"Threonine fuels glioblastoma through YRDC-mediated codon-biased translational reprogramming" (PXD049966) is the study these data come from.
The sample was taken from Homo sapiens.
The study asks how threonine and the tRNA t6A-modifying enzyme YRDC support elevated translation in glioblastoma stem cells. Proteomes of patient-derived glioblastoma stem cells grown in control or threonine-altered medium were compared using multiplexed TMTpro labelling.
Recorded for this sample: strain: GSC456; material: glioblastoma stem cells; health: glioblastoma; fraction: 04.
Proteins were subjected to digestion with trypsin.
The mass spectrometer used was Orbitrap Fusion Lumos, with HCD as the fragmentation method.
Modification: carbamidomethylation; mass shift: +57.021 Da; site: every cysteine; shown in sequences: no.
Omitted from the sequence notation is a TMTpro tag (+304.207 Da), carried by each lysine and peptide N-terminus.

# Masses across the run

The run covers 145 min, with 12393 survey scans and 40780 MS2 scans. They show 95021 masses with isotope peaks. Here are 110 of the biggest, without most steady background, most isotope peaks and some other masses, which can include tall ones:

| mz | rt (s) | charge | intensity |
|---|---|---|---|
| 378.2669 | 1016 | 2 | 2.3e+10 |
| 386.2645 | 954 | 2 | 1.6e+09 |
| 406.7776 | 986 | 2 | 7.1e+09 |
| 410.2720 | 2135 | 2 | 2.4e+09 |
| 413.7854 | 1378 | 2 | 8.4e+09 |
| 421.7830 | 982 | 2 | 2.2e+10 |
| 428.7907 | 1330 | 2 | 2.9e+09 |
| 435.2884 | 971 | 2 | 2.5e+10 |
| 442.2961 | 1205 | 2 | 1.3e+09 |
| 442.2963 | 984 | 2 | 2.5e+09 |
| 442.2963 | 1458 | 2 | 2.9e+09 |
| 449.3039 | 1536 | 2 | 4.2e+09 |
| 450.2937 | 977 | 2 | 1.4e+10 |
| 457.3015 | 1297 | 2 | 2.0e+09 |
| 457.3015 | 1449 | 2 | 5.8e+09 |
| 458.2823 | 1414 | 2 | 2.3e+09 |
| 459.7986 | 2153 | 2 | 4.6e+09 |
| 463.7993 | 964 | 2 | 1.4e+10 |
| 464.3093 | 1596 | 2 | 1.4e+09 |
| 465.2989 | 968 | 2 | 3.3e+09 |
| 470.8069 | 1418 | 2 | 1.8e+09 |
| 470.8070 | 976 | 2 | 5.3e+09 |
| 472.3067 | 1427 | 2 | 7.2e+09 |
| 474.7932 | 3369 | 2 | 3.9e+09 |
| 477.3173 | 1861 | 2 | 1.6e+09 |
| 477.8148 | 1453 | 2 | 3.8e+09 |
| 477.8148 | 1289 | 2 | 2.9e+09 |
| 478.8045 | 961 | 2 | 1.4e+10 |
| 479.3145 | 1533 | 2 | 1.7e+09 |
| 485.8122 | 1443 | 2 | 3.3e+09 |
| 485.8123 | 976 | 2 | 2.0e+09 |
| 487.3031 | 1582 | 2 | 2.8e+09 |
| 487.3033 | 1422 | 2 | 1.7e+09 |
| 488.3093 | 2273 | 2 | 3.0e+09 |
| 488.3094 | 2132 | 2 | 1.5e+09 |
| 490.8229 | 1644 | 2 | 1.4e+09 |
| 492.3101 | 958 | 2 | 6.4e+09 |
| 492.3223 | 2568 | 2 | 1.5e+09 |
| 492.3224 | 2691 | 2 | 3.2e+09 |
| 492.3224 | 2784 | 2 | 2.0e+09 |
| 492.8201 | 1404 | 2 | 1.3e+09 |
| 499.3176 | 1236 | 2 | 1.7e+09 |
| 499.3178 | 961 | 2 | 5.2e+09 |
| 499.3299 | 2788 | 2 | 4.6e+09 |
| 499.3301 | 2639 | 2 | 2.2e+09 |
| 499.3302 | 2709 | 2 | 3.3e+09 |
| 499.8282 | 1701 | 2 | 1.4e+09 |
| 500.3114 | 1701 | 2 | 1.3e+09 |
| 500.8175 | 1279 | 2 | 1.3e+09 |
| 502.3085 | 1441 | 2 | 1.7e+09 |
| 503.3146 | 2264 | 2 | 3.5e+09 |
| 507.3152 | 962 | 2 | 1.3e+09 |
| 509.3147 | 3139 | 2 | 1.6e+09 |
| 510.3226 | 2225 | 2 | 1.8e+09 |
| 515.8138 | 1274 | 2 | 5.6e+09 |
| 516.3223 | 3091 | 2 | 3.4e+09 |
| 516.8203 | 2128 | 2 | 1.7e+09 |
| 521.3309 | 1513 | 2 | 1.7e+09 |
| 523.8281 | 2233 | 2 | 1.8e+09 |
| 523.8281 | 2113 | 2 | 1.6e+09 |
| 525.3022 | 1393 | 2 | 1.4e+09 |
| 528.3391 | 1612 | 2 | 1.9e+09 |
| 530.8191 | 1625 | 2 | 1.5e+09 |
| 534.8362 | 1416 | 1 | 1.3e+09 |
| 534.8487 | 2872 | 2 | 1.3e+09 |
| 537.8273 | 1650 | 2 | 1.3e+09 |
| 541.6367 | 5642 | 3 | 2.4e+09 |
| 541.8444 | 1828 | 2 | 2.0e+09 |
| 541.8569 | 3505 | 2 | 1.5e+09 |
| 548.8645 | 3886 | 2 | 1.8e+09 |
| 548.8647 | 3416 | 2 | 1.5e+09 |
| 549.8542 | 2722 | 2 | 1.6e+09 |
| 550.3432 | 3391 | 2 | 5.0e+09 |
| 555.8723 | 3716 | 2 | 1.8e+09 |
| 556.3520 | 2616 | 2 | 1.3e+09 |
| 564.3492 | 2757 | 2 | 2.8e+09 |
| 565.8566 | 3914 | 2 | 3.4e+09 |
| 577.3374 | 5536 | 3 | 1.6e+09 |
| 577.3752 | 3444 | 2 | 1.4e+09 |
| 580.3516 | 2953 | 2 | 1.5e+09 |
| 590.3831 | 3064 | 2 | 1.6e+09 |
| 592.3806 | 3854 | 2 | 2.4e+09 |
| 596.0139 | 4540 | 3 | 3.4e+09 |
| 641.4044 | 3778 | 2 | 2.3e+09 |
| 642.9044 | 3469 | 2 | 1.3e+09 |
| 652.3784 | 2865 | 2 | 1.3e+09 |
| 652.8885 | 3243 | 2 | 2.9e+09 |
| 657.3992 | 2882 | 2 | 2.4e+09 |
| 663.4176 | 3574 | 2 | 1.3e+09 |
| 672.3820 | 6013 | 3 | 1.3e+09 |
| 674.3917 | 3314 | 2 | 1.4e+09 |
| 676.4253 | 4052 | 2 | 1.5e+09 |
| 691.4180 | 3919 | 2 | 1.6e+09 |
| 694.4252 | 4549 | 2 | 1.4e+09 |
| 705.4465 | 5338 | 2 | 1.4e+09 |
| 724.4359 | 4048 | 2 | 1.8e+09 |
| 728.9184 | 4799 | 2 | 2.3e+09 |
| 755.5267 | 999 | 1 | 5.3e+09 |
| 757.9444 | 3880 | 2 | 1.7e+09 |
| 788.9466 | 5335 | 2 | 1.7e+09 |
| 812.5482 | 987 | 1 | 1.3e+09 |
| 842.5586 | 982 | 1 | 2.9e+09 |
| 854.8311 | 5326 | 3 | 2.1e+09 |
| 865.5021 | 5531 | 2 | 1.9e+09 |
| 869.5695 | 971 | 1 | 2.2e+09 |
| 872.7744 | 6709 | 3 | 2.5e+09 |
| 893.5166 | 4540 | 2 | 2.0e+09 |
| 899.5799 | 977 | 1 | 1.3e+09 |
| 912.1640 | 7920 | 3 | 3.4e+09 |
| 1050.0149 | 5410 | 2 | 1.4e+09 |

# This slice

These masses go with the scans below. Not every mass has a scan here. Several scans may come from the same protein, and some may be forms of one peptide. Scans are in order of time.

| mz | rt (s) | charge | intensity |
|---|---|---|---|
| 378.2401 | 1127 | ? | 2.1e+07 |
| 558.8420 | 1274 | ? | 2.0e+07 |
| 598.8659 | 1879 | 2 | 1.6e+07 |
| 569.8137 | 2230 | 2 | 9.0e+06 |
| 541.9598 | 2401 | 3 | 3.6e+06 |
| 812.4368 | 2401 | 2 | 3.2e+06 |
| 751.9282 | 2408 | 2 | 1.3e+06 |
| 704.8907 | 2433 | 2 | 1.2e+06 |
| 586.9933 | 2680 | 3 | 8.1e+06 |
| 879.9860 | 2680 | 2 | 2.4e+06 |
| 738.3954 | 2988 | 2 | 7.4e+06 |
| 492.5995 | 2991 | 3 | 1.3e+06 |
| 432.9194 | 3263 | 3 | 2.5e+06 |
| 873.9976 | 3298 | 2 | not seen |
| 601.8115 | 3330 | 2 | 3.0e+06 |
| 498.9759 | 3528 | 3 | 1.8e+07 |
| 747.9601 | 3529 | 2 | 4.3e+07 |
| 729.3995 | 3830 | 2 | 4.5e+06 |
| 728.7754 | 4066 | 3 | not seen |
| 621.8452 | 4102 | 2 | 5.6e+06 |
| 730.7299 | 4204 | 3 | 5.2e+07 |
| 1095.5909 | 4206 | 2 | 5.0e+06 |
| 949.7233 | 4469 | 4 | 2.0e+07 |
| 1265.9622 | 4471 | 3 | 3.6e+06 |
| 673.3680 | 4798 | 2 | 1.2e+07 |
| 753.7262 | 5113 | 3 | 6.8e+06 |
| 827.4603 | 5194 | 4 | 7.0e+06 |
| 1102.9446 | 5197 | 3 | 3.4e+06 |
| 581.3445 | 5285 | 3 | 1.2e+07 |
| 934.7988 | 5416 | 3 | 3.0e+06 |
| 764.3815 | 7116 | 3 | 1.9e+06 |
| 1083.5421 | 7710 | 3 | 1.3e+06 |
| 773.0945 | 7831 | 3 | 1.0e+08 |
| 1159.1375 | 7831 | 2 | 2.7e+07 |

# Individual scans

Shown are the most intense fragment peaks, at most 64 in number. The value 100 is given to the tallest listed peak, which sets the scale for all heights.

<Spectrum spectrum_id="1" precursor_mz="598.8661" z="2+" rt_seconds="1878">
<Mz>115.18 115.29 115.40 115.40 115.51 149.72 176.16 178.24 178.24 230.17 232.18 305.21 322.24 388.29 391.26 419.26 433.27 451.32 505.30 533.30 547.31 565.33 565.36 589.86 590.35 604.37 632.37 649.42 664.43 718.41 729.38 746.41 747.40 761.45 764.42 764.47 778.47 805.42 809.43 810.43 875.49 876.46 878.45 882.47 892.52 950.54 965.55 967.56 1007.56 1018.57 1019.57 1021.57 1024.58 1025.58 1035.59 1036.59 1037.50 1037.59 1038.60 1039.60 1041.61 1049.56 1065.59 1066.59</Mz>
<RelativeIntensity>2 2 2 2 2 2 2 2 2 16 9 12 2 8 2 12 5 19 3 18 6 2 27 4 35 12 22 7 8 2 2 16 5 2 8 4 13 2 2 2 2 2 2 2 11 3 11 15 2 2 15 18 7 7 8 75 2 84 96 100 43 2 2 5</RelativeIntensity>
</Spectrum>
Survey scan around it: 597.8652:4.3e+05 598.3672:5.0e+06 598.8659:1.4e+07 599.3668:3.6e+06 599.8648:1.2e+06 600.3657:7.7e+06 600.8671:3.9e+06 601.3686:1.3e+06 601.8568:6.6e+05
Peak annotations: nothing assigned
Proposed peptide: unassigned

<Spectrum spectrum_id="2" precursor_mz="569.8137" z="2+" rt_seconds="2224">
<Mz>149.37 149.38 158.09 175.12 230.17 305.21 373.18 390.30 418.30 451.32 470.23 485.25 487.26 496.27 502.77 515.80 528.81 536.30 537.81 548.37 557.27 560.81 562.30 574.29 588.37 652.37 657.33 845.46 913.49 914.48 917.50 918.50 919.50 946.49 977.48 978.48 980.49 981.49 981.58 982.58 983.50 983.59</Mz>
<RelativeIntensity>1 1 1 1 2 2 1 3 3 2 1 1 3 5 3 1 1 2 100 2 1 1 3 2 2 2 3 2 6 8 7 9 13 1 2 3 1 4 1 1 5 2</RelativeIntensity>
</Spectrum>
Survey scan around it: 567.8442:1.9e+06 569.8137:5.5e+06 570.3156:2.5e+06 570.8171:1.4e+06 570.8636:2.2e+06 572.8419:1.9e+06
Peak annotations: 158.09 -> y1-NH3+; 175.12 -> y1+; 305.21 -> whole tag; 373.18 -> y4-NH3+; 390.30 -> a1+; 418.30 -> b1+; 470.23 -> y5-NH3+; 487.26 -> y5+; 537.81 -> precursor-CH4SO++; 557.27 -> y6-NH3+; 560.81 -> precursor-H2O++; 574.29 -> y6+; 588.37 -> b3-CH4SO+; 652.37 -> b3+; 657.33 -> y7-CH4SO+; 946.49 -> b7-H2O+
Proposed peptide: LM[Oxidation]SPTGGR
How sure: fairly high

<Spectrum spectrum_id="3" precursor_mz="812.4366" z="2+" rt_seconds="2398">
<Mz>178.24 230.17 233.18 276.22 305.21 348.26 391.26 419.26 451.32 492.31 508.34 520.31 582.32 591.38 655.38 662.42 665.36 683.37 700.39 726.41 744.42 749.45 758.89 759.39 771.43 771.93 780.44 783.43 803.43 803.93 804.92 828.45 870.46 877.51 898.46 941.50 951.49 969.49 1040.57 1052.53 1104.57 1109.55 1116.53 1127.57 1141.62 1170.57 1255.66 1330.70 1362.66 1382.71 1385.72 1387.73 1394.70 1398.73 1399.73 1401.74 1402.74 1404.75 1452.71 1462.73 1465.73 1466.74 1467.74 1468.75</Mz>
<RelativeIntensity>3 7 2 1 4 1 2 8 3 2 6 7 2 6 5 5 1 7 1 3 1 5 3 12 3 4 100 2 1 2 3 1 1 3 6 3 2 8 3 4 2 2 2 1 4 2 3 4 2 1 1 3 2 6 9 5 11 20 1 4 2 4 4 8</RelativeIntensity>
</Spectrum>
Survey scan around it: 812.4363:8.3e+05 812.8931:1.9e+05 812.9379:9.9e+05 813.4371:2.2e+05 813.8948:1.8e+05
Peak annotations: 305.21 -> whole tag; 391.26 -> a1+; 419.26 -> b1+; 451.32 -> y1+; 492.31 -> a2+; 508.34 -> y2+; 520.31 -> b2+; 591.38 -> y3-CH4SO+; 655.38 -> y3+; 662.42 -> y4-CH4SO+; 665.36 -> b3-H2O+; 683.37 -> b3+; 726.41 -> y4+; 749.45 -> y5-CH4SO+; 780.44 -> precursor-CH4SO++; 803.43 -> precursor-H2O++; 803.93 -> precursor-NH3++; 870.46 -> a5+; 877.51 -> y6-CH4SO+; 898.46 -> b5+; 941.50 -> y6+; 951.49 -> b6-H2O+; 969.49 -> b6+; 1040.57 -> y7-CH4SO+; 1052.53 -> b7-CH4SO+; 1104.57 -> y7+; 1109.55 -> b8-CH4SO+; 1116.53 -> b7+; 1141.62 -> y8-CH4SO+
Proposed peptide: NTYQSAM[Oxidation]GK
How sure: high

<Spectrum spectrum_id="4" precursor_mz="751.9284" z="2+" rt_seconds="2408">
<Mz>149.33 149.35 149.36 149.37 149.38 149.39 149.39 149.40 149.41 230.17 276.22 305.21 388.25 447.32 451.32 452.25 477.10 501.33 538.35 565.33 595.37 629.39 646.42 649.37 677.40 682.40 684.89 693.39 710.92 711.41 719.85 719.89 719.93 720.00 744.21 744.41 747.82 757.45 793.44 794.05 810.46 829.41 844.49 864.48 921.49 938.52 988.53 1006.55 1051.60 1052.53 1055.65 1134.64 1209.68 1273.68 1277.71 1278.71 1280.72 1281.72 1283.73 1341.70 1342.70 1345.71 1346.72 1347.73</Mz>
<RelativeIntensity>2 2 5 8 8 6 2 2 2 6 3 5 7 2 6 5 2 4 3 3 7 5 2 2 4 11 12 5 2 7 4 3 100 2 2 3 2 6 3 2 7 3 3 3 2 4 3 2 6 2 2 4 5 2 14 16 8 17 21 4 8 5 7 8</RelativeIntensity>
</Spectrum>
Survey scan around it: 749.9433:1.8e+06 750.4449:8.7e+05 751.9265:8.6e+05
Peak annotations: 305.21 -> whole tag; 451.32 -> y1+; 452.25 -> b1+; 501.33 -> b2-CH4SO+; 538.35 -> y2+; 565.33 -> b2+; 595.37 -> y3+; 629.39 -> b3-CH4SO+; 682.40 -> y4+; 693.39 -> b3+; 719.93 -> precursor-CH4SO++; 757.45 -> b4-CH4SO+; 793.44 -> y5-NH3+; 810.46 -> y5+; 844.49 -> b5-CH4SO+; 921.49 -> y6-NH3+; 938.52 -> y6+; 988.53 -> b7-CH4SO+; 1051.60 -> y7+; 1052.53 -> b7+
Proposed peptide: M[Oxidation]LQQSGSK
How sure: high

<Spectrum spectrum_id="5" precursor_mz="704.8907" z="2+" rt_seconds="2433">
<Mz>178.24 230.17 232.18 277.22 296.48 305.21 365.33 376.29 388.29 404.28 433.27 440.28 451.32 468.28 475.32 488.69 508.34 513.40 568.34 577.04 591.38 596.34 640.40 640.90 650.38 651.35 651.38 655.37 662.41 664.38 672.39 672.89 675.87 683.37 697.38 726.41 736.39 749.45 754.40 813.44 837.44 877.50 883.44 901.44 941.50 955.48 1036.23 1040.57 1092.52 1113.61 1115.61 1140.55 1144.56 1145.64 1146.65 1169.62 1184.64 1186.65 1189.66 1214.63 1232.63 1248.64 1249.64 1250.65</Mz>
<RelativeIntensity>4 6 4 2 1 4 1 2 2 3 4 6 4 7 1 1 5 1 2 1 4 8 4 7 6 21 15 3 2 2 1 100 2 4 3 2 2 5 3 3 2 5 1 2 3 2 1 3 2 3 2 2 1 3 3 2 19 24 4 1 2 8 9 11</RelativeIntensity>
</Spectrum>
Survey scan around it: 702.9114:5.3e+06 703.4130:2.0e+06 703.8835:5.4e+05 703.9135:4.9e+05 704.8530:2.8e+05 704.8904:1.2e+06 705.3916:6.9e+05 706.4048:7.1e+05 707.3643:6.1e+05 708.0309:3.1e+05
Against scan 3, this peptide measures about 215.09 Da lighter. Shared peaks include scan 3's y1+, y2+, y3+, y4+ and y6+. Moved by the same mass: scan 3's b3+ to 468.28 (b1+ here), b5+ to 683.37 (b3+ here), b6+ to 754.40 (b4+ here), b7+ to 901.44 (b5+ here).
Peak annotations: 305.21 -> whole tag; 440.28 -> a1+; 451.32 -> y1+; 468.28 -> b1+; 508.34 -> y2+; 568.34 -> a2+; 591.38 -> y3-CH4SO+; 596.34 -> b2+; 655.37 -> y3+; 662.41 -> y4-CH4SO+; 672.89 -> precursor-CH4SO++; 683.37 -> b3+; 726.41 -> y4+; 736.39 -> b4-H2O+; 749.45 -> y5-CH4SO+; 754.40 -> b4+; 813.44 -> y5+; 837.44 -> b5-CH4SO+; 877.50 -> y6-CH4SO+; 883.44 -> b5-H2O+; 901.44 -> b5+; 941.50 -> y6+
Proposed peptide: YQSAM[Oxidation]GK
How sure: fairly high

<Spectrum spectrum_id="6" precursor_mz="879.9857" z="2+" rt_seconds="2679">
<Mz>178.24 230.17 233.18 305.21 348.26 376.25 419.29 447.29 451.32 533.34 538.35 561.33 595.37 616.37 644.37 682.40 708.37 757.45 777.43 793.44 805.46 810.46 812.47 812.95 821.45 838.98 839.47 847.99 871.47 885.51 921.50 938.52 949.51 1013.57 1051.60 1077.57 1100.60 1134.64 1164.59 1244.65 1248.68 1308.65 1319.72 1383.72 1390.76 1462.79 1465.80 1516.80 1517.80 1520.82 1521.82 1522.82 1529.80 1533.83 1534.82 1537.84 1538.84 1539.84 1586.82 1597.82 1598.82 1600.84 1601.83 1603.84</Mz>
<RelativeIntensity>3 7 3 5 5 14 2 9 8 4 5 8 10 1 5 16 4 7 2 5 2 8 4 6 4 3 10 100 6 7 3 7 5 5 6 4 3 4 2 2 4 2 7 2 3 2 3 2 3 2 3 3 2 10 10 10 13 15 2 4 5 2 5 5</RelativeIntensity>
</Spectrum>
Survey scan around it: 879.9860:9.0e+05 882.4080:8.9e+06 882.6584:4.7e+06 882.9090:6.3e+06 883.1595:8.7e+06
Relative to scan 4, the neutral mass is about 256.11 Da heavier. Shared peaks include scan 4's y1+, y2+, y3+, y4+, y5+, y6+ and y7+. Moved by the same mass: scan 4's b1+ to 708.37 (b4+ here), b2+ to 821.45 (b5+ here), b3+ to 949.51 (b6+ here), b7+ to 1308.65 (b10+ here).
Peak annotations: 305.21 -> whole tag; 348.26 -> a1+; 376.25 -> b1+; 419.29 -> a2+; 447.29 -> b2+; 451.32 -> y1+; 533.34 -> a3+; 538.35 -> y2+; 561.33 -> b3+; 595.37 -> y3+; 644.37 -> b4-CH4SO+; 682.40 -> y4+; 708.37 -> b4+; 757.45 -> b5-CH4SO+; 793.44 -> y5-NH3+; 810.46 -> y5+; 821.45 -> b5+; 847.99 -> precursor-CH4SO++; 871.47 -> precursor-NH3++; 885.51 -> b6-CH4SO+; 921.50 -> y6-NH3+; 938.52 -> y6+; 949.51 -> b6+; 1013.57 -> b7-CH4SO+; 1051.60 -> y7+; 1077.57 -> b7+; 1100.60 -> b8-CH4SO+; 1134.64 -> y8-CH4SO+; 1164.59 -> b8+; 1244.65 -> b10-CH4SO+; 1248.68 -> y9-CH4SO+; 1308.65 -> b10+; 1319.72 -> y10-CH4SO+; 1383.72 -> y10+
Proposed peptide: AANM[Oxidation]LQQSGSK
How sure: high

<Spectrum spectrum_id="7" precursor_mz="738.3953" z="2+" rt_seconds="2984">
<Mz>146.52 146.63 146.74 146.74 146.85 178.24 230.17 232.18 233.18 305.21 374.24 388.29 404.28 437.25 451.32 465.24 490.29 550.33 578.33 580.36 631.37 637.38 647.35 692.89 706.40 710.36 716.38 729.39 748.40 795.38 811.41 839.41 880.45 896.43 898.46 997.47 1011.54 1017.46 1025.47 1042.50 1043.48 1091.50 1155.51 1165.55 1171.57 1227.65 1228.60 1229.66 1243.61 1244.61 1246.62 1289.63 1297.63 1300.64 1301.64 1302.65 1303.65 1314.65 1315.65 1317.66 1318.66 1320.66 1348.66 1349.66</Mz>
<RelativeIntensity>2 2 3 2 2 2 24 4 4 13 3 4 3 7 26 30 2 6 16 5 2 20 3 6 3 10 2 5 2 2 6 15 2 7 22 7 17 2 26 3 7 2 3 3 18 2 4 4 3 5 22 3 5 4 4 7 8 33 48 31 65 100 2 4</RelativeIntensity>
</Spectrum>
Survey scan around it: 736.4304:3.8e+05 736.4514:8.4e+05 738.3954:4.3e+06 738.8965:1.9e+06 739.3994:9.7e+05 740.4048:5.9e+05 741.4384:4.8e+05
Peak annotations: 305.21 -> whole tag; 437.25 -> a1+; 451.32 -> y1+; 465.24 -> b1+; 550.33 -> a2+; 578.33 -> b2+; 580.36 -> y2+; 637.38 -> y3+; 710.36 -> a3+; 729.39 -> precursor-H2O++; 811.41 -> a4+; 839.41 -> b4+; 880.45 -> y5-H2O+; 896.43 -> b5+; 898.46 -> y5+; 997.47 -> a6+; 1011.54 -> y6+; 1025.47 -> b6+
Proposed peptide: CLCTGEK
How sure: high

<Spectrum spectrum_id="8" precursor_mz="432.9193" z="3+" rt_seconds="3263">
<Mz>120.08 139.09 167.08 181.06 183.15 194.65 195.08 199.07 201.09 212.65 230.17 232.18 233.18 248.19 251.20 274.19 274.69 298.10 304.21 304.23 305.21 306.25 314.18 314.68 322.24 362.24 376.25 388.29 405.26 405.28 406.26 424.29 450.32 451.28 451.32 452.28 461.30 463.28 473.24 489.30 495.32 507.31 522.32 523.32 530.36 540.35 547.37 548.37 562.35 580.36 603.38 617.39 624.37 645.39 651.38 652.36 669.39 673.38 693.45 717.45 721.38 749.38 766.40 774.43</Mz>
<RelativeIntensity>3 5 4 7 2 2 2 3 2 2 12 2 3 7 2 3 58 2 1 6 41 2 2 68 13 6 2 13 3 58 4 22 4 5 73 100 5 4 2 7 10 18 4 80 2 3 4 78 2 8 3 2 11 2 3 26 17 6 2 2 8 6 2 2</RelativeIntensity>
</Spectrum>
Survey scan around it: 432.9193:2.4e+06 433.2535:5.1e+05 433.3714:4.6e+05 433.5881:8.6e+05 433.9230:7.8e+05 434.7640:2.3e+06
Peak annotations: nothing assigned
Proposed peptide: unknown

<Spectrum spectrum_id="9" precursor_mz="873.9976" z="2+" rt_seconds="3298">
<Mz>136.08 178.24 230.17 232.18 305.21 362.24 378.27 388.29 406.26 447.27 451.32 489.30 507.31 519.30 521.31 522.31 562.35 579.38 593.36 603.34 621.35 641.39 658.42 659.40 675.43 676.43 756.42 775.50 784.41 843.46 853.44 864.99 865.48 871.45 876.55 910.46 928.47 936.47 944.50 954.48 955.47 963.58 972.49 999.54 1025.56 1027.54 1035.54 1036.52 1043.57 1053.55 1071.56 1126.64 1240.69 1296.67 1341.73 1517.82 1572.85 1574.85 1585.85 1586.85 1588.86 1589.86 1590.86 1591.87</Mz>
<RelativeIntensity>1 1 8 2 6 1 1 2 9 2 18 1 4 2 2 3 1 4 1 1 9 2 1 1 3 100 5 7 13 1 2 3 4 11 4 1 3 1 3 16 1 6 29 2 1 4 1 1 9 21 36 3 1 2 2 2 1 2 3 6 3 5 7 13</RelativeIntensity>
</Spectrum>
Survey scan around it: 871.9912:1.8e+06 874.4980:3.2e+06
Peak annotations: 136.08 -> Imm-Y; 305.21 -> whole tag; 378.27 -> a1+; 406.26 -> b1+; 451.32 -> y1+; 489.30 -> b2-H2O+; 507.31 -> b2+; 562.35 -> y2-NH3+; 579.38 -> y2+; 593.36 -> a3+; 603.34 -> b3-H2O+; 621.35 -> b3+; 658.42 -> y3-H2O+; 659.40 -> y3-NH3+; 676.43 -> y3+; 756.42 -> a4+; 775.50 -> y4+; 784.41 -> b4+; 853.44 -> b5-H2O+; 864.99 -> precursor-H2O++; 865.48 -> precursor-NH3++; 871.45 -> b5+; 876.55 -> y5+; 944.50 -> a6+; 954.48 -> b6-H2O+; 955.47 -> b6-NH3+; 963.58 -> y6+; 972.49 -> b6+; 1043.57 -> a7+; 1053.55 -> b7-H2O+; 1071.56 -> b7+; 1126.64 -> y7+; 1240.69 -> y8+; 1296.67 -> b9+; 1341.73 -> y9+
Proposed peptide: TTNYSTVPQK
How sure: high

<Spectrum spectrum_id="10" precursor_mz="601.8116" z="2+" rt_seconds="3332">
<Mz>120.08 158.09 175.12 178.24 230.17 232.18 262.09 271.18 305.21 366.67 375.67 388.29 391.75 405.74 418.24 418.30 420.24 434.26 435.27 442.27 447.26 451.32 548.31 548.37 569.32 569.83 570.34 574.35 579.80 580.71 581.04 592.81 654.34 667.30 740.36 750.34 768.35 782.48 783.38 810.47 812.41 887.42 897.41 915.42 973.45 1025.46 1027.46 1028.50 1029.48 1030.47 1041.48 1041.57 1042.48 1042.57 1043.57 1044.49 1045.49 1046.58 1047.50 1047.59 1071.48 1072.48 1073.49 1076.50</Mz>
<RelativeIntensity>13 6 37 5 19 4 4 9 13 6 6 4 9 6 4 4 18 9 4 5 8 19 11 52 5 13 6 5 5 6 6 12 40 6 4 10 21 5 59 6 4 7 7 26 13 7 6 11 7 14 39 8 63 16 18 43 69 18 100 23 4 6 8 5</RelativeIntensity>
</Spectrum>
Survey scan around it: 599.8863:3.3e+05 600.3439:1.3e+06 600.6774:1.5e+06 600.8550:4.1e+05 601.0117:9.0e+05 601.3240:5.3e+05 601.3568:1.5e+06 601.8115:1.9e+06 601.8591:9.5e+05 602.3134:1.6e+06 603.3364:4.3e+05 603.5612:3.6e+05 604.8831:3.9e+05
Peak annotations: 120.08 -> Imm-F; 158.09 -> y1-NH3+; 175.12 -> y1+; 271.18 -> y2-NH3+; 305.21 -> whole tag; 418.24 -> y3-NH3+; 420.24 -> b1+; 435.27 -> y3+; 592.81 -> precursor-H2O++; 667.30 -> b3+; 740.36 -> a4+; 750.34 -> b4-H2O+; 768.35 -> b4+; 783.38 -> y6+; 887.42 -> a5+; 897.41 -> b5-H2O+; 915.42 -> b5+; 1028.50 -> b6+
Proposed peptide: DCSTFLR
How sure: high

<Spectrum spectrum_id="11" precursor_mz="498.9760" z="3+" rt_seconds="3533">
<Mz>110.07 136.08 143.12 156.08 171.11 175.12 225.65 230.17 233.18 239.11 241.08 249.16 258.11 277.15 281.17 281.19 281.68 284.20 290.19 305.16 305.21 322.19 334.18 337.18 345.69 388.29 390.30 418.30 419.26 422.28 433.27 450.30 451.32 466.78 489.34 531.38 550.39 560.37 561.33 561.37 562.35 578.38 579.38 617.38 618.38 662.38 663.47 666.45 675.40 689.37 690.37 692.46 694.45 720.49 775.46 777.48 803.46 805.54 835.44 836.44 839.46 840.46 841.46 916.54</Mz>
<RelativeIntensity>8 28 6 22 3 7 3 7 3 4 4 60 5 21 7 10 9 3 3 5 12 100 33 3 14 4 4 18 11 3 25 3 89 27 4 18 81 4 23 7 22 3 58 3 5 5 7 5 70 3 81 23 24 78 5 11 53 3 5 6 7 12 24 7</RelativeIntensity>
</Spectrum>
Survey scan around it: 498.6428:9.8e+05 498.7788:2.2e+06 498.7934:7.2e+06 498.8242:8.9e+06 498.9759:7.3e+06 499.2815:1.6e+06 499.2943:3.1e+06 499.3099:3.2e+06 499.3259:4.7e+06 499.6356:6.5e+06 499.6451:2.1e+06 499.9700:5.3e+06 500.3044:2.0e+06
Peak annotations: 281.68 -> y2-NH3++; 290.19 -> y2++; 305.21 -> whole tag; 433.27 -> b1+; 451.32 -> y1+; 561.33 -> b2+; 561.37 -> y2-H2O+; 562.35 -> y2-NH3+; 579.38 -> y2+; 662.38 -> a3+; 690.37 -> b3+; 692.46 -> y3+; 775.46 -> a4+; 803.46 -> b4+; 805.54 -> y4+; 916.54 -> b5+
Proposed peptide: QQELIQK
How sure: high

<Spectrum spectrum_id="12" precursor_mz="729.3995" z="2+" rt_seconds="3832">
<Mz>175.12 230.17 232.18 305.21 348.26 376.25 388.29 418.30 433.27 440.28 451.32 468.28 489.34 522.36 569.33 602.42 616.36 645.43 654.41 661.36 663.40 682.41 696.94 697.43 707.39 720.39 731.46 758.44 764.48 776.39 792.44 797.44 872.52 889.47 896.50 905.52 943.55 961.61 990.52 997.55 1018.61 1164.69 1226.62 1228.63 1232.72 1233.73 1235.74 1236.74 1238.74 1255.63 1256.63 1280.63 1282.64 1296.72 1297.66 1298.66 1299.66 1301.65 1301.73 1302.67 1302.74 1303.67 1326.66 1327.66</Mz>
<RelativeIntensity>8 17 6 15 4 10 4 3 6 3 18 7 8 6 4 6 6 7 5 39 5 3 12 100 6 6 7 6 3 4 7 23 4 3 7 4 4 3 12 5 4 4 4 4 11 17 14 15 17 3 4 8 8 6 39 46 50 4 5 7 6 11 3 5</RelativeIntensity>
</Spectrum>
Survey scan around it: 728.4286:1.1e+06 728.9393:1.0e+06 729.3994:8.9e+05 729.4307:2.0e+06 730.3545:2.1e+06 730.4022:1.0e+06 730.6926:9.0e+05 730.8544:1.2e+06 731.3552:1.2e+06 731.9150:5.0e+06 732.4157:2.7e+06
Peak annotations: 175.12 -> y1+; 305.21 -> whole tag; 440.28 -> a1+; 468.28 -> b1+; 569.33 -> b2+; 654.41 -> a3+; 661.36 -> y6+; 682.41 -> b3+; 720.39 -> precursor-H2O++; 776.39 -> y7+; 797.44 -> b4+; 889.47 -> y8+; 896.50 -> b5+; 990.52 -> y9+; 997.55 -> b6+
Proposed peptide: YTLDVTTGQR
How sure: high

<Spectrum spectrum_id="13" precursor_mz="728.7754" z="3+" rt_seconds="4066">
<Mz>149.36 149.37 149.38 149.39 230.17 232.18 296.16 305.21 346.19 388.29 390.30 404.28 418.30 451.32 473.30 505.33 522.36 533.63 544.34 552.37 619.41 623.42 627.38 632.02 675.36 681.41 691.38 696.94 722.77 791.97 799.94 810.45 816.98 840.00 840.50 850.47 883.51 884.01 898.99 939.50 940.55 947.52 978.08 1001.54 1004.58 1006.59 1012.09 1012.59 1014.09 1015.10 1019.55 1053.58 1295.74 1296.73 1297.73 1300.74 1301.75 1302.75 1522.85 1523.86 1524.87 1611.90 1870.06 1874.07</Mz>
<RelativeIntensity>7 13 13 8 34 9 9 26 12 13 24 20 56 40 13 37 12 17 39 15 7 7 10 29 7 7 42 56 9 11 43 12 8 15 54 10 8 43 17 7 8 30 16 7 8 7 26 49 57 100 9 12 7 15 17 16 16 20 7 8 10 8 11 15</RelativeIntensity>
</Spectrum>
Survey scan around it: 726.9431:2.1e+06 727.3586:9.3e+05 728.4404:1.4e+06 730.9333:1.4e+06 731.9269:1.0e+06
Peak annotations: 305.21 -> whole tag; 390.30 -> a1+; 418.30 -> b1+; 451.32 -> y1+; 505.33 -> b2+; 552.37 -> y2+; 681.41 -> y3+; 722.77 -> precursor-NH3+++; 810.45 -> y4+; 840.00 -> y9++; 840.50 -> y9++ M+1; 883.51 -> y10++; 884.01 -> y10++ M+1; 939.50 -> y5+
Proposed peptide: ISPPIKEEETK selected as M+1
How sure: high

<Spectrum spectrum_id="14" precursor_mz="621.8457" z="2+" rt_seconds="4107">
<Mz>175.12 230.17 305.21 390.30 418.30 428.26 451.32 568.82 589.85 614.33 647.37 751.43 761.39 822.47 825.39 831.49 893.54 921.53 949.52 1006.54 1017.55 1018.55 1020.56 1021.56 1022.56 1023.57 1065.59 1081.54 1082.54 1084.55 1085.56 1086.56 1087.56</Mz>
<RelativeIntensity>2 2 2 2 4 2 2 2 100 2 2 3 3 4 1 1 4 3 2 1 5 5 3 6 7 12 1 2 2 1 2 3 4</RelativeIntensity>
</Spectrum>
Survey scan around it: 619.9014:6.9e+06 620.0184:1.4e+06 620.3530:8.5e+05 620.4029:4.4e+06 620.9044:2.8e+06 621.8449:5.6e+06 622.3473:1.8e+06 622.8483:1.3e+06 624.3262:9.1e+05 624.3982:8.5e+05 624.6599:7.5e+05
Peak annotations: 175.12 -> y1+; 305.21 -> whole tag; 390.30 -> a1+; 418.30 -> b1+; 428.26 -> y4-CH4SO+; 589.85 -> precursor-CH4SO++; 751.43 -> b4+; 761.39 -> y7-CH4SO+; 822.47 -> b5+; 825.39 -> y7+; 893.54 -> a6+; 921.53 -> b6+
Proposed peptide: IGFEAVM[Oxidation]R
How sure: fairly high

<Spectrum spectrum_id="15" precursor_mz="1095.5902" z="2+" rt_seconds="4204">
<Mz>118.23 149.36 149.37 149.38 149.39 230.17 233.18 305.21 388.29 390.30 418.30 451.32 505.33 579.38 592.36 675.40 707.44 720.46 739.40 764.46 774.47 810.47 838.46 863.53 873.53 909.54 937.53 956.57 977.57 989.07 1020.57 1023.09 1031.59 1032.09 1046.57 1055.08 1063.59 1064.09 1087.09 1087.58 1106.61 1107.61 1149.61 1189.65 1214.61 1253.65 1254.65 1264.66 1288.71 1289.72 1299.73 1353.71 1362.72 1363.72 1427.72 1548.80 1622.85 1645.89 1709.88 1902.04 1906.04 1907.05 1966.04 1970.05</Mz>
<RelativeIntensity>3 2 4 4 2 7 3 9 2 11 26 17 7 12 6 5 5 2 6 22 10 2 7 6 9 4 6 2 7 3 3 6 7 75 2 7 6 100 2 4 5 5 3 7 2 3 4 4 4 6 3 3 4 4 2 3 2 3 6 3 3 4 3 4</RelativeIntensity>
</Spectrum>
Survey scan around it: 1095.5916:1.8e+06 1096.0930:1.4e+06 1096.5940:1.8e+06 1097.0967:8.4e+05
Peak annotations: 305.21 -> whole tag; 390.30 -> a1+; 418.30 -> b1+; 451.32 -> y1+; 505.33 -> b2+; 579.38 -> y2+; 592.36 -> b3+; 675.40 -> b4-CH4SO+; 707.44 -> y3+; 739.40 -> b4+; 764.46 -> y4+; 774.47 -> b5-CH4SO+; 810.47 -> a5+; 838.46 -> b5+; 863.53 -> y5+; 873.53 -> b6-CH4SO+; 909.54 -> a6+; 937.53 -> b6+; 977.57 -> y6+; 1020.57 -> b7-CH4SO+; 1063.59 -> precursor-CH4SO++; 1106.61 -> y7+; 1107.61 -> y7+ M+1; 1149.61 -> b8-CH4SO+; 1189.65 -> y8-CH4SO+; 1253.65 -> y8+; 1288.71 -> y9-CH4SO+; 1362.72 -> b10-CH4SO+; 1363.72 -> b10-CH4SO+ M+1
Proposed peptide: ISSM[Oxidation]VVM[Oxidation]ENVGQQK
How sure: high

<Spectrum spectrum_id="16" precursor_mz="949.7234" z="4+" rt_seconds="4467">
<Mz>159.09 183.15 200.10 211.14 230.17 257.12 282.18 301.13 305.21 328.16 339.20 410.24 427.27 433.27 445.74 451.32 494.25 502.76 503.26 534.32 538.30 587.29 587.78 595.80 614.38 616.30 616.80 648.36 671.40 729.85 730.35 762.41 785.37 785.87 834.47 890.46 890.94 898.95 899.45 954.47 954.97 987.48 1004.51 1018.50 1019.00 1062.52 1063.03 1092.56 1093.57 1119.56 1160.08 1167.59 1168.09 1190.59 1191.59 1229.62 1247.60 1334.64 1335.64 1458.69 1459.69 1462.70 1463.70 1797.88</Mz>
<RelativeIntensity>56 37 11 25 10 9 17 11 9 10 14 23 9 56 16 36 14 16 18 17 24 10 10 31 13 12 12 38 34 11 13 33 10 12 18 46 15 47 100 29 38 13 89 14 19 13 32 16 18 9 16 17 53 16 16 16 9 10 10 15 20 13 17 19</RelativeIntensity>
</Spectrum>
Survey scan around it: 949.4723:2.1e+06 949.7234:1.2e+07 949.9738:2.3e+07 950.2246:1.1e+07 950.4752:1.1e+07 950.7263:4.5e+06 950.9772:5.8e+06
Peak annotations: 159.09 -> Imm-W; 183.15 -> int. PI-CO; 200.10 -> int. AQ; 211.14 -> int. PI; 257.12 -> int. QQ; 282.18 -> int. PIA; 301.13 -> int. NW; 305.21 -> whole tag; 328.16 -> int. AQQ; 339.20 -> int. QPI; 410.24 -> int. QPIA; 433.27 -> b1+; 451.32 -> y1+; 534.32 -> b2+; 538.30 -> int. PIAQQ; 614.38 -> y2+; 648.36 -> b3+; 671.40 -> y3+; 729.85 -> y11++; 730.35 -> y11++ M+1; 762.41 -> b4+; 785.37 -> y12-NH3++; 785.87 -> y12-NH3++ M+1; 834.47 -> y4+; 890.46 -> b5+; 898.95 -> y14++; 899.45 -> y14++ M+1; 954.47 -> y15-NH3++; 954.97 -> y15-NH3++ M+1; 987.48 -> b6-NH3+; 1004.51 -> b6+; 1018.50 -> y16-NH3++; 1019.00 -> y16-NH3++ M+1; 1062.52 -> y17++; 1063.03 -> y17++ M+1; 1092.56 -> y7+; 1093.57 -> y7+ M+1; 1167.59 -> y19++; 1190.59 -> b7+; 1191.59 -> b7+ M+1; 1229.62 -> y8+; 1247.60 -> b8+; 1334.64 -> b9+; 1335.64 -> b9+ M+1; 1458.69 -> y11+; 1459.69 -> y11+ M+1; 1462.70 -> b10+; 1463.70 -> b10+ M+1
Proposed peptide: QTNNQNWGSQPIAQQPLQGGDHSGNYGYK
How sure: high

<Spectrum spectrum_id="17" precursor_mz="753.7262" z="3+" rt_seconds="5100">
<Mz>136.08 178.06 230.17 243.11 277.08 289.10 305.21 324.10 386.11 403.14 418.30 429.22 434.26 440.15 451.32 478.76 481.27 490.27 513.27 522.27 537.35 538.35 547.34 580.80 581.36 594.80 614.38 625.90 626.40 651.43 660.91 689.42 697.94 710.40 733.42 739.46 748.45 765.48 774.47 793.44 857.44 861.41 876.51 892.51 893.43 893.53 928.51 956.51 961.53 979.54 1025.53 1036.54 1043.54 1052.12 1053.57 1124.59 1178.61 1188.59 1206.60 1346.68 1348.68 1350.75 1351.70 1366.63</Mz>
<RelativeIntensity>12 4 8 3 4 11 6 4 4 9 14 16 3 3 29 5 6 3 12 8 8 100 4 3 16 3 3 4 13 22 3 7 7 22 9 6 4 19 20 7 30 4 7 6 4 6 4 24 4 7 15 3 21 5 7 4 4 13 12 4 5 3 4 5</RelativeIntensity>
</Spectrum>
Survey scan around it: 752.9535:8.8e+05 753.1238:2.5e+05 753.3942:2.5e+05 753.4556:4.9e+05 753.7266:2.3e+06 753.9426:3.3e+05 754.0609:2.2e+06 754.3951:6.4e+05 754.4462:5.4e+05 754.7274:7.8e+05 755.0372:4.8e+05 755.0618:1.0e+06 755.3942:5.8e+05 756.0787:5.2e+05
Peak annotations: 136.08 -> Imm-Y; 243.11 -> int. QN; 277.08 -> int. EM[Oxidation]; 289.10 -> int. CQ; 305.21 -> whole tag; 324.10 -> int. YC; 403.14 -> int. CQN; 418.30 -> b1+; 440.15 -> int. YEM[Oxidation]; 451.32 -> y1+; 538.35 -> y2+; 581.36 -> b2+; 651.43 -> y3+; 710.40 -> b3+; 748.45 -> y4-NH3+; 765.48 -> y4+; 793.44 -> b4-CH4SO+; 857.44 -> b4+; 876.51 -> y5-NH3+; 892.51 -> b5-CH4SO+; 893.53 -> y5+; 928.51 -> a5+; 956.51 -> b5+; 979.54 -> b6-CH4SO+; 1025.53 -> b6-H2O+; 1036.54 -> y6-NH3+; 1043.54 -> b6+; 1053.57 -> y6+; 1178.61 -> a7+; 1188.59 -> b7-H2O+; 1206.60 -> b7+; 1366.63 -> b8+
Proposed peptide: LYEM[Oxidation]VSYCQNISK
How sure: high

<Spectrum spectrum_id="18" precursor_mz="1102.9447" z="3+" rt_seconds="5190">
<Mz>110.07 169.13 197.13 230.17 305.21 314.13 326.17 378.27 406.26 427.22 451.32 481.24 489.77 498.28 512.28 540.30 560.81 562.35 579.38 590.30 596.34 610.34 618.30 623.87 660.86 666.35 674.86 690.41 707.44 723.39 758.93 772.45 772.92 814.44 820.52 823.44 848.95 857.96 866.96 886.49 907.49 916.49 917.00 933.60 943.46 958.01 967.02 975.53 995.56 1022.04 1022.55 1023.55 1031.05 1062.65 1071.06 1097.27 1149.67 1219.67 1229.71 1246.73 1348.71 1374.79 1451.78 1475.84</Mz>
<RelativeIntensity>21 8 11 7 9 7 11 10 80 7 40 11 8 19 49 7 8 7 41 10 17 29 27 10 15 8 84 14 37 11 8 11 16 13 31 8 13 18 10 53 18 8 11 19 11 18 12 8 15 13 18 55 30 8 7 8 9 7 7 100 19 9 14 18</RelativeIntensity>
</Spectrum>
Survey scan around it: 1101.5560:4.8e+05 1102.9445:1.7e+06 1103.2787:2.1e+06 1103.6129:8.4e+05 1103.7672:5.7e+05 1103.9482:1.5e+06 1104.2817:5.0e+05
Peak annotations: 110.07 -> Imm-H; 169.13 -> int. PV-CO; 197.13 -> int. PV; 305.21 -> whole tag; 314.13 -> int. PSE; 326.17 -> int. PVE; 378.27 -> a1+; 406.26 -> b1+; 427.22 -> int. EPVT; 451.32 -> y1+; 481.24 -> int. PPTAN; 512.28 -> b7++; 540.30 -> int. PSELL; 560.81 -> b8++; 562.35 -> y2-NH3+; 579.38 -> y2+; 610.34 -> b9++; 618.30 -> int. PPTANH; 623.87 -> y8++; 666.35 -> b10-NH3++; 674.86 -> b10++; 690.41 -> y3-NH3+; 707.44 -> y3+; 723.39 -> b11++; 772.45 -> b5+; 772.92 -> b12++; 814.44 -> b13-H2O++; 820.52 -> y4+; 823.44 -> b13++; 857.96 -> b14-H2O++; 866.96 -> b14++; 886.49 -> b6+; 907.49 -> b15-H2O++; 916.49 -> b15++; 917.00 -> b15++ M+1; 933.60 -> y5+; 958.01 -> b16-H2O++; 967.02 -> b16++; 995.56 -> a7+; 1022.04 -> b17-H2O++; 1022.55 -> b17-H2O++ M+1; 1023.55 -> b7+; 1031.05 -> b17++; 1062.65 -> y6+; 1071.06 -> b18-NH3++; 1097.27 -> precursor-NH3+++; 1149.67 -> y7+; 1219.67 -> b9+; 1229.71 -> y8-NH3+; 1246.73 -> y8+; 1348.71 -> b10+; 1374.79 -> y9+; 1475.84 -> y10+
Proposed peptide: TPPTANHPVEPVTSVTQPSELLQQK
How sure: high

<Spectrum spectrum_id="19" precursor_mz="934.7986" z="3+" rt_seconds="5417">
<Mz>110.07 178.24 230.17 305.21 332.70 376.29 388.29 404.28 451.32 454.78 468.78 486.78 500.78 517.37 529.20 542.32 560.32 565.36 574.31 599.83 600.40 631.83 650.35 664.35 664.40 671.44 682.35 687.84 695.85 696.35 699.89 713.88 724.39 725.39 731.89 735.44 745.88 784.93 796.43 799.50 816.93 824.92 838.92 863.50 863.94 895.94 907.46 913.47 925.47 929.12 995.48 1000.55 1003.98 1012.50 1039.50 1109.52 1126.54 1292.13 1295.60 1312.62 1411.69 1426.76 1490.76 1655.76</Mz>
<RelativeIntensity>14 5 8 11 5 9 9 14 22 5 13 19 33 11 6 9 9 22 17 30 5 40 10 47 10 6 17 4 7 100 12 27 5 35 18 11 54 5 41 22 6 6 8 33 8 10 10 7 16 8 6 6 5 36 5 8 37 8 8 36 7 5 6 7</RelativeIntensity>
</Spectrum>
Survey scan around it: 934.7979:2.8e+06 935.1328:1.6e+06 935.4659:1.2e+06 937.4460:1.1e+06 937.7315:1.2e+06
Peak annotations: 110.07 -> Imm-H; 305.21 -> whole tag; 376.29 -> a1+; 404.28 -> b1+; 451.32 -> y1+; 500.78 -> b6++; 517.37 -> b2+; 529.20 -> int. HFDE; 565.36 -> y2+; 574.31 -> b7++; 600.40 -> b3-CH4SO+; 631.83 -> b8++; 664.40 -> b3+; 671.44 -> b4-CH4SO+; 687.84 -> b9-NH3++; 696.35 -> b9++; 725.39 -> y3+; 735.44 -> b4+; 745.88 -> b10++; 796.43 -> y4+; 799.50 -> b5-CH4SO+; 838.92 -> b11++; 863.50 -> b5+; 895.94 -> b12++; 907.46 -> y5-H2O+; 913.47 -> precursor-CH4SO+++; 925.47 -> y5+; 929.12 -> precursor-NH3+++; 995.48 -> y6-NH3+; 1000.55 -> b6+; 1003.98 -> b14++; 1012.50 -> y6+; 1039.50 -> b15++; 1109.52 -> y7-NH3+; 1126.54 -> y7+; 1295.60 -> y8-NH3+; 1312.62 -> y8+; 1411.69 -> y9+; 1426.76 -> b10-CH4SO+; 1490.76 -> b10+; 1655.76 -> y11+
Proposed peptide: VLM[Oxidation]AQHFDEVWNSEACNK
How sure: high

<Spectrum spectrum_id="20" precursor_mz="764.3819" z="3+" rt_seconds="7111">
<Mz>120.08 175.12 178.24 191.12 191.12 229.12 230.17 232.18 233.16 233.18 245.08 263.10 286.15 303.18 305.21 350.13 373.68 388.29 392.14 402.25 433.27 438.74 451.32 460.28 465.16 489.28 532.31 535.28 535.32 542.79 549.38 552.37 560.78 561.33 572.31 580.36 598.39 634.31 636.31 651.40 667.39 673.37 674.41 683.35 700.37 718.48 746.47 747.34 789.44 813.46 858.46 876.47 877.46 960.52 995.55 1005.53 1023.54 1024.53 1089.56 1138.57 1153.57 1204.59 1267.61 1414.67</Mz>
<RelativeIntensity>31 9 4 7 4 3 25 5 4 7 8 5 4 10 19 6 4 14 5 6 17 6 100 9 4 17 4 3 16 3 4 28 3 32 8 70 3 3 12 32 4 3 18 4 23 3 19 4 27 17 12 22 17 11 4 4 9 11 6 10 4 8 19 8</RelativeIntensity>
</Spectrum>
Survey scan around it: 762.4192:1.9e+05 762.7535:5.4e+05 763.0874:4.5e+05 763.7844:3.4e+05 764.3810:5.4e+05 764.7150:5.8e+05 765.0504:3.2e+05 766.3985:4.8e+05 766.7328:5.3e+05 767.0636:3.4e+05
Peak annotations: 120.08 -> Imm-F; 175.12 -> y1+; 286.15 -> y2-NH3+; 303.18 -> y2+; 305.21 -> whole tag; 350.13 -> int. DSF; 373.68 -> y6-H2O++; 392.14 -> int. FDE; 402.25 -> y3+; 433.27 -> b1+; 465.16 -> int. DSFD; 489.28 -> y4+; 561.33 -> b2+; 572.31 -> y5-CH4SO+; 636.31 -> y5+; 674.41 -> b3+; 700.37 -> y6-CH4SO+; 747.34 -> y6-NH3+; 789.44 -> b4+; 813.46 -> y7-CH4SO+; 858.46 -> b5-H2O+; 876.47 -> b5+; 877.46 -> y7+; 960.52 -> y8-CH4SO+; 995.55 -> a6+; 1005.53 -> b6-H2O+; 1023.54 -> b6+; 1024.53 -> y8+; 1089.56 -> y9-CH4SO+; 1138.57 -> b7+; 1153.57 -> y9+; 1204.59 -> y10-CH4SO+; 1267.61 -> b8+; 1414.67 -> b9+
Proposed peptide: QQLDSFDEFIQM[Oxidation]SVQR
How sure: high

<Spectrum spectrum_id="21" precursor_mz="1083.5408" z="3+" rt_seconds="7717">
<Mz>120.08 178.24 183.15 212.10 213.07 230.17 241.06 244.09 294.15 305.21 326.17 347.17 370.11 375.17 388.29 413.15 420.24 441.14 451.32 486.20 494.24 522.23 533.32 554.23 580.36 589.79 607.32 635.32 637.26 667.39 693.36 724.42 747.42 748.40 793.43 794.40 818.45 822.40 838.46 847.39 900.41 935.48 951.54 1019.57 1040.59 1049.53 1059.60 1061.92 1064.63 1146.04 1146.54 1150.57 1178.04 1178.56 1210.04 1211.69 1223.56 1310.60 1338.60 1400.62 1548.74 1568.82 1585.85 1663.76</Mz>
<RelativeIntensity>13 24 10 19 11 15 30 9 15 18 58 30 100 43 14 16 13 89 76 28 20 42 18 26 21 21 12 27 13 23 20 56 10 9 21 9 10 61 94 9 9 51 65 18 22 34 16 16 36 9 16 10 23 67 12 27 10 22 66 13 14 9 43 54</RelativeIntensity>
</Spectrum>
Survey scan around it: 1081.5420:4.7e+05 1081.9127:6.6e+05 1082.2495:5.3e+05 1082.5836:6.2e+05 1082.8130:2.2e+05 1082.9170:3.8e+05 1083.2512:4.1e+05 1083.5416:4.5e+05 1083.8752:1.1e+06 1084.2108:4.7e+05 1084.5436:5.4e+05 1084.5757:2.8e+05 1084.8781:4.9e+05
Peak annotations: 120.08 -> Imm-F; 212.10 -> int. PGG; 244.09 -> int. NE; 305.21 -> whole tag; 326.17 -> int. PLD; 375.17 -> int. PGGY; 420.24 -> b1+; 451.32 -> y1+; 486.20 -> int. CPLD; 522.23 -> int. PGGYF; 533.32 -> b2+; 580.36 -> y2+; 635.32 -> int. PGGYFI; 667.39 -> y3+; 693.36 -> b3+; 724.42 -> y4+; 793.43 -> y12++; 794.40 -> a4+; 822.40 -> b4+; 838.46 -> y5+; 935.48 -> b5+; 951.54 -> y6+; 1049.53 -> b6+; 1064.63 -> y7+; 1150.57 -> a7+; 1178.56 -> b7+; 1211.69 -> y8+; 1310.60 -> a8+; 1338.60 -> b8+; 1548.74 -> b10+; 1568.82 -> y12-NH3+; 1585.85 -> y12+; 1663.76 -> b11+
Proposed peptide: DLCELNECPLDPGGYFIINGSEK
How sure: high

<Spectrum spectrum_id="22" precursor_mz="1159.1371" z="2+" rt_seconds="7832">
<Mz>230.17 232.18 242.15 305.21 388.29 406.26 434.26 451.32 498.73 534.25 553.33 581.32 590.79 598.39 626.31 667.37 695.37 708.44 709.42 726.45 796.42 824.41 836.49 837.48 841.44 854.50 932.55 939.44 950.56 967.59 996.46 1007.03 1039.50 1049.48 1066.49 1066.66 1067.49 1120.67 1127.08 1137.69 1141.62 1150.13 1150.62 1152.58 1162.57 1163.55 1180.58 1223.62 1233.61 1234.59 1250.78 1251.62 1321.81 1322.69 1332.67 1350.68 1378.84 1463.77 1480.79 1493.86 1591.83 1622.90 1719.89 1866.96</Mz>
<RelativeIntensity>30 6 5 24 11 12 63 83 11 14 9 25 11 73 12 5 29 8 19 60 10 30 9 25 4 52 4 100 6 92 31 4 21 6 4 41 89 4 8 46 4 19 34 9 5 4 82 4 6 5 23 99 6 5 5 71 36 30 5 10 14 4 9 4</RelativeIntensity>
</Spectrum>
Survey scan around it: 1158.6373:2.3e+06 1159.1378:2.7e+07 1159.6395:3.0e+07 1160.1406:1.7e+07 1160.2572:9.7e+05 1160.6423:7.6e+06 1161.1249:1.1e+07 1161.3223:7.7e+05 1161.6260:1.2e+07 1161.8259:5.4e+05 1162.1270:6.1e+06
Peak annotations: 242.15 -> int. LQ; 305.21 -> whole tag; 406.26 -> a1+; 434.26 -> b1+; 451.32 -> y1+; 553.33 -> a2+; 581.32 -> b2+; 598.39 -> y2+; 667.37 -> a3+; 695.37 -> b3+; 708.44 -> y3-H2O+; 709.42 -> y3-NH3+; 726.45 -> y3+; 796.42 -> a4+; 824.41 -> b4+; 836.49 -> y4-H2O+; 837.48 -> y4-NH3+; 854.50 -> y4+; 939.44 -> b5+; 950.56 -> y5-NH3+; 967.59 -> y5+; 996.46 -> b6+; 1039.50 -> a7+; 1049.48 -> b7-H2O+; 1066.66 -> y6+; 1067.49 -> b7+; 1120.67 -> y7-NH3+; 1137.69 -> y7+; 1150.13 -> precursor-H2O++; 1150.62 -> precursor-NH3++; 1152.58 -> a8+; 1162.57 -> b8-H2O+; 1163.55 -> b8-NH3+; 1180.58 -> b8+; 1223.62 -> a9+; 1233.61 -> b9-H2O+; 1234.59 -> b9-NH3+; 1250.78 -> y8+; 1251.62 -> b9+; 1321.81 -> y9+; 1322.69 -> a10+; 1332.67 -> b10-H2O+; 1350.68 -> b10+; 1378.84 -> y10+; 1463.77 -> b11+; 1493.86 -> y11+; 1591.83 -> b12+; 1622.90 -> y12+; 1719.89 -> b13+; 1866.96 -> b14+
Proposed peptide: EFNEDGALAVLQQFK
How sure: high

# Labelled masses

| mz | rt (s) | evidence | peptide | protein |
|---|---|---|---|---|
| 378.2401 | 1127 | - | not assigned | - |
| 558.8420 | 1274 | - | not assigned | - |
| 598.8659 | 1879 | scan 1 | not assigned | - |
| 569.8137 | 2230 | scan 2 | LM[Oxidation]SPTGGR | SEC24B (or a close relative) |
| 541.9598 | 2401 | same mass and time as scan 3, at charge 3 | NTYQSAM[Oxidation]GK | POLR2B |
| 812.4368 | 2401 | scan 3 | NTYQSAM[Oxidation]GK | POLR2B |
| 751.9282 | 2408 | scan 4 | M[Oxidation]LQQSGSK | RECQL |
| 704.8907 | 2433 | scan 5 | YQSAM[Oxidation]GK | POLR2B |
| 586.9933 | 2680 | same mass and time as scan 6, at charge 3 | AANM[Oxidation]LQQSGSK | RECQL |
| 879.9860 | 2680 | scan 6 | AANM[Oxidation]LQQSGSK | RECQL |
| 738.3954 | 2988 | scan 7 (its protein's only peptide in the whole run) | CLCTGEK | PPIG (rests on one peptide) |
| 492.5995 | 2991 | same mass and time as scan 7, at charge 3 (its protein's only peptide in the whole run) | CLCTGEK | PPIG (rests on one peptide) |
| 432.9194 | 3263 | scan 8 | not assigned | - |
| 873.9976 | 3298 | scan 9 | TTNYSTVPQK | ZC3H14 |
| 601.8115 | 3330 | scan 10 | DCSTFLR | POLR2B |
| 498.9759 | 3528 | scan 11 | QQELIQK | RECQL |
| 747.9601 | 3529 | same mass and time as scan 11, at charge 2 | QQELIQK | RECQL |
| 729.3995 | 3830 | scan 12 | YTLDVTTGQR | SYNCRIP (or a close relative) |
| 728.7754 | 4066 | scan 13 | ISPPIKEEETK selected as M+1 | ZC3H14 |
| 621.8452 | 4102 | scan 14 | IGFEAVM[Oxidation]R | SEC24B (or a close relative) |
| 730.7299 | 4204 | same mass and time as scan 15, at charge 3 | ISSM[Oxidation]VVM[Oxidation]ENVGQQK | RECQL |
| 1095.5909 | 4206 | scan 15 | ISSM[Oxidation]VVM[Oxidation]ENVGQQK | RECQL |
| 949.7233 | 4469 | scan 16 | QTNNQNWGSQPIAQQPLQGGDHSGNYGYK | SYNCRIP |
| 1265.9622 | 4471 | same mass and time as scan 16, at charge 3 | QTNNQNWGSQPIAQQPLQGGDHSGNYGYK | SYNCRIP |
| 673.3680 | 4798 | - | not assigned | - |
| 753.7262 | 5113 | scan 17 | LYEM[Oxidation]VSYCQNISK | RECQL |
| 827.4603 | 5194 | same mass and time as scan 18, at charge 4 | TPPTANHPVEPVTSVTQPSELLQQK | SEC24B |
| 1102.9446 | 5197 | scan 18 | TPPTANHPVEPVTSVTQPSELLQQK | SEC24B |
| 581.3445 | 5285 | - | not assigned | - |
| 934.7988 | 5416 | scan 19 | VLM[Oxidation]AQHFDEVWNSEACNK | RECQL |
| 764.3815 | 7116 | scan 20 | QQLDSFDEFIQM[Oxidation]SVQR | POLR2B |
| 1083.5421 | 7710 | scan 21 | DLCELNECPLDPGGYFIINGSEK | POLR2B |
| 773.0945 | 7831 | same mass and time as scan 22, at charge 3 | EFNEDGALAVLQQFK | SYNCRIP |
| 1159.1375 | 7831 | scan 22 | EFNEDGALAVLQQFK | SYNCRIP |

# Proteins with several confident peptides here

- Scans 2, 14 and 18: 3 peptides of Protein transport protein Sec24B (SEC24B, O95487). These scans cover residues 329-353, 800-807 and 918-925 of its 1268 residues. 2 of the peptides could also come from a close relative.
- Scans 3, 5, 10, 20 and 21: 5 peptides of DNA-directed RNA polymerase II subunit RPB2 (POLR2B, P30876). These scans cover residues 42-57, 170-192, 722-730 and 891-897 of its 1174 residues.
- Scans 4, 6, 11, 15, 17 and 19: 6 peptides of ATP-dependent DNA helicase Q1 (RECQL, P46063). These scans cover residues 32-38, 426-452, 456-473 and 627-637 of its 649 residues.
- Scans 9 and 13: 2 peptides of Zinc finger CCCH domain-containing protein 14 (ZC3H14, Q6PJT7). These scans cover residues 369-378 and 408-418 of its 736 residues.
- Scans 12, 16 and 22: 3 peptides of Heterogeneous nuclear ribonucleoprotein Q (SYNCRIP, O60506). These scans cover residues 67-81, 133-142 and 579-607 of its 623 residues. 1 of the peptides could also come from a close relative.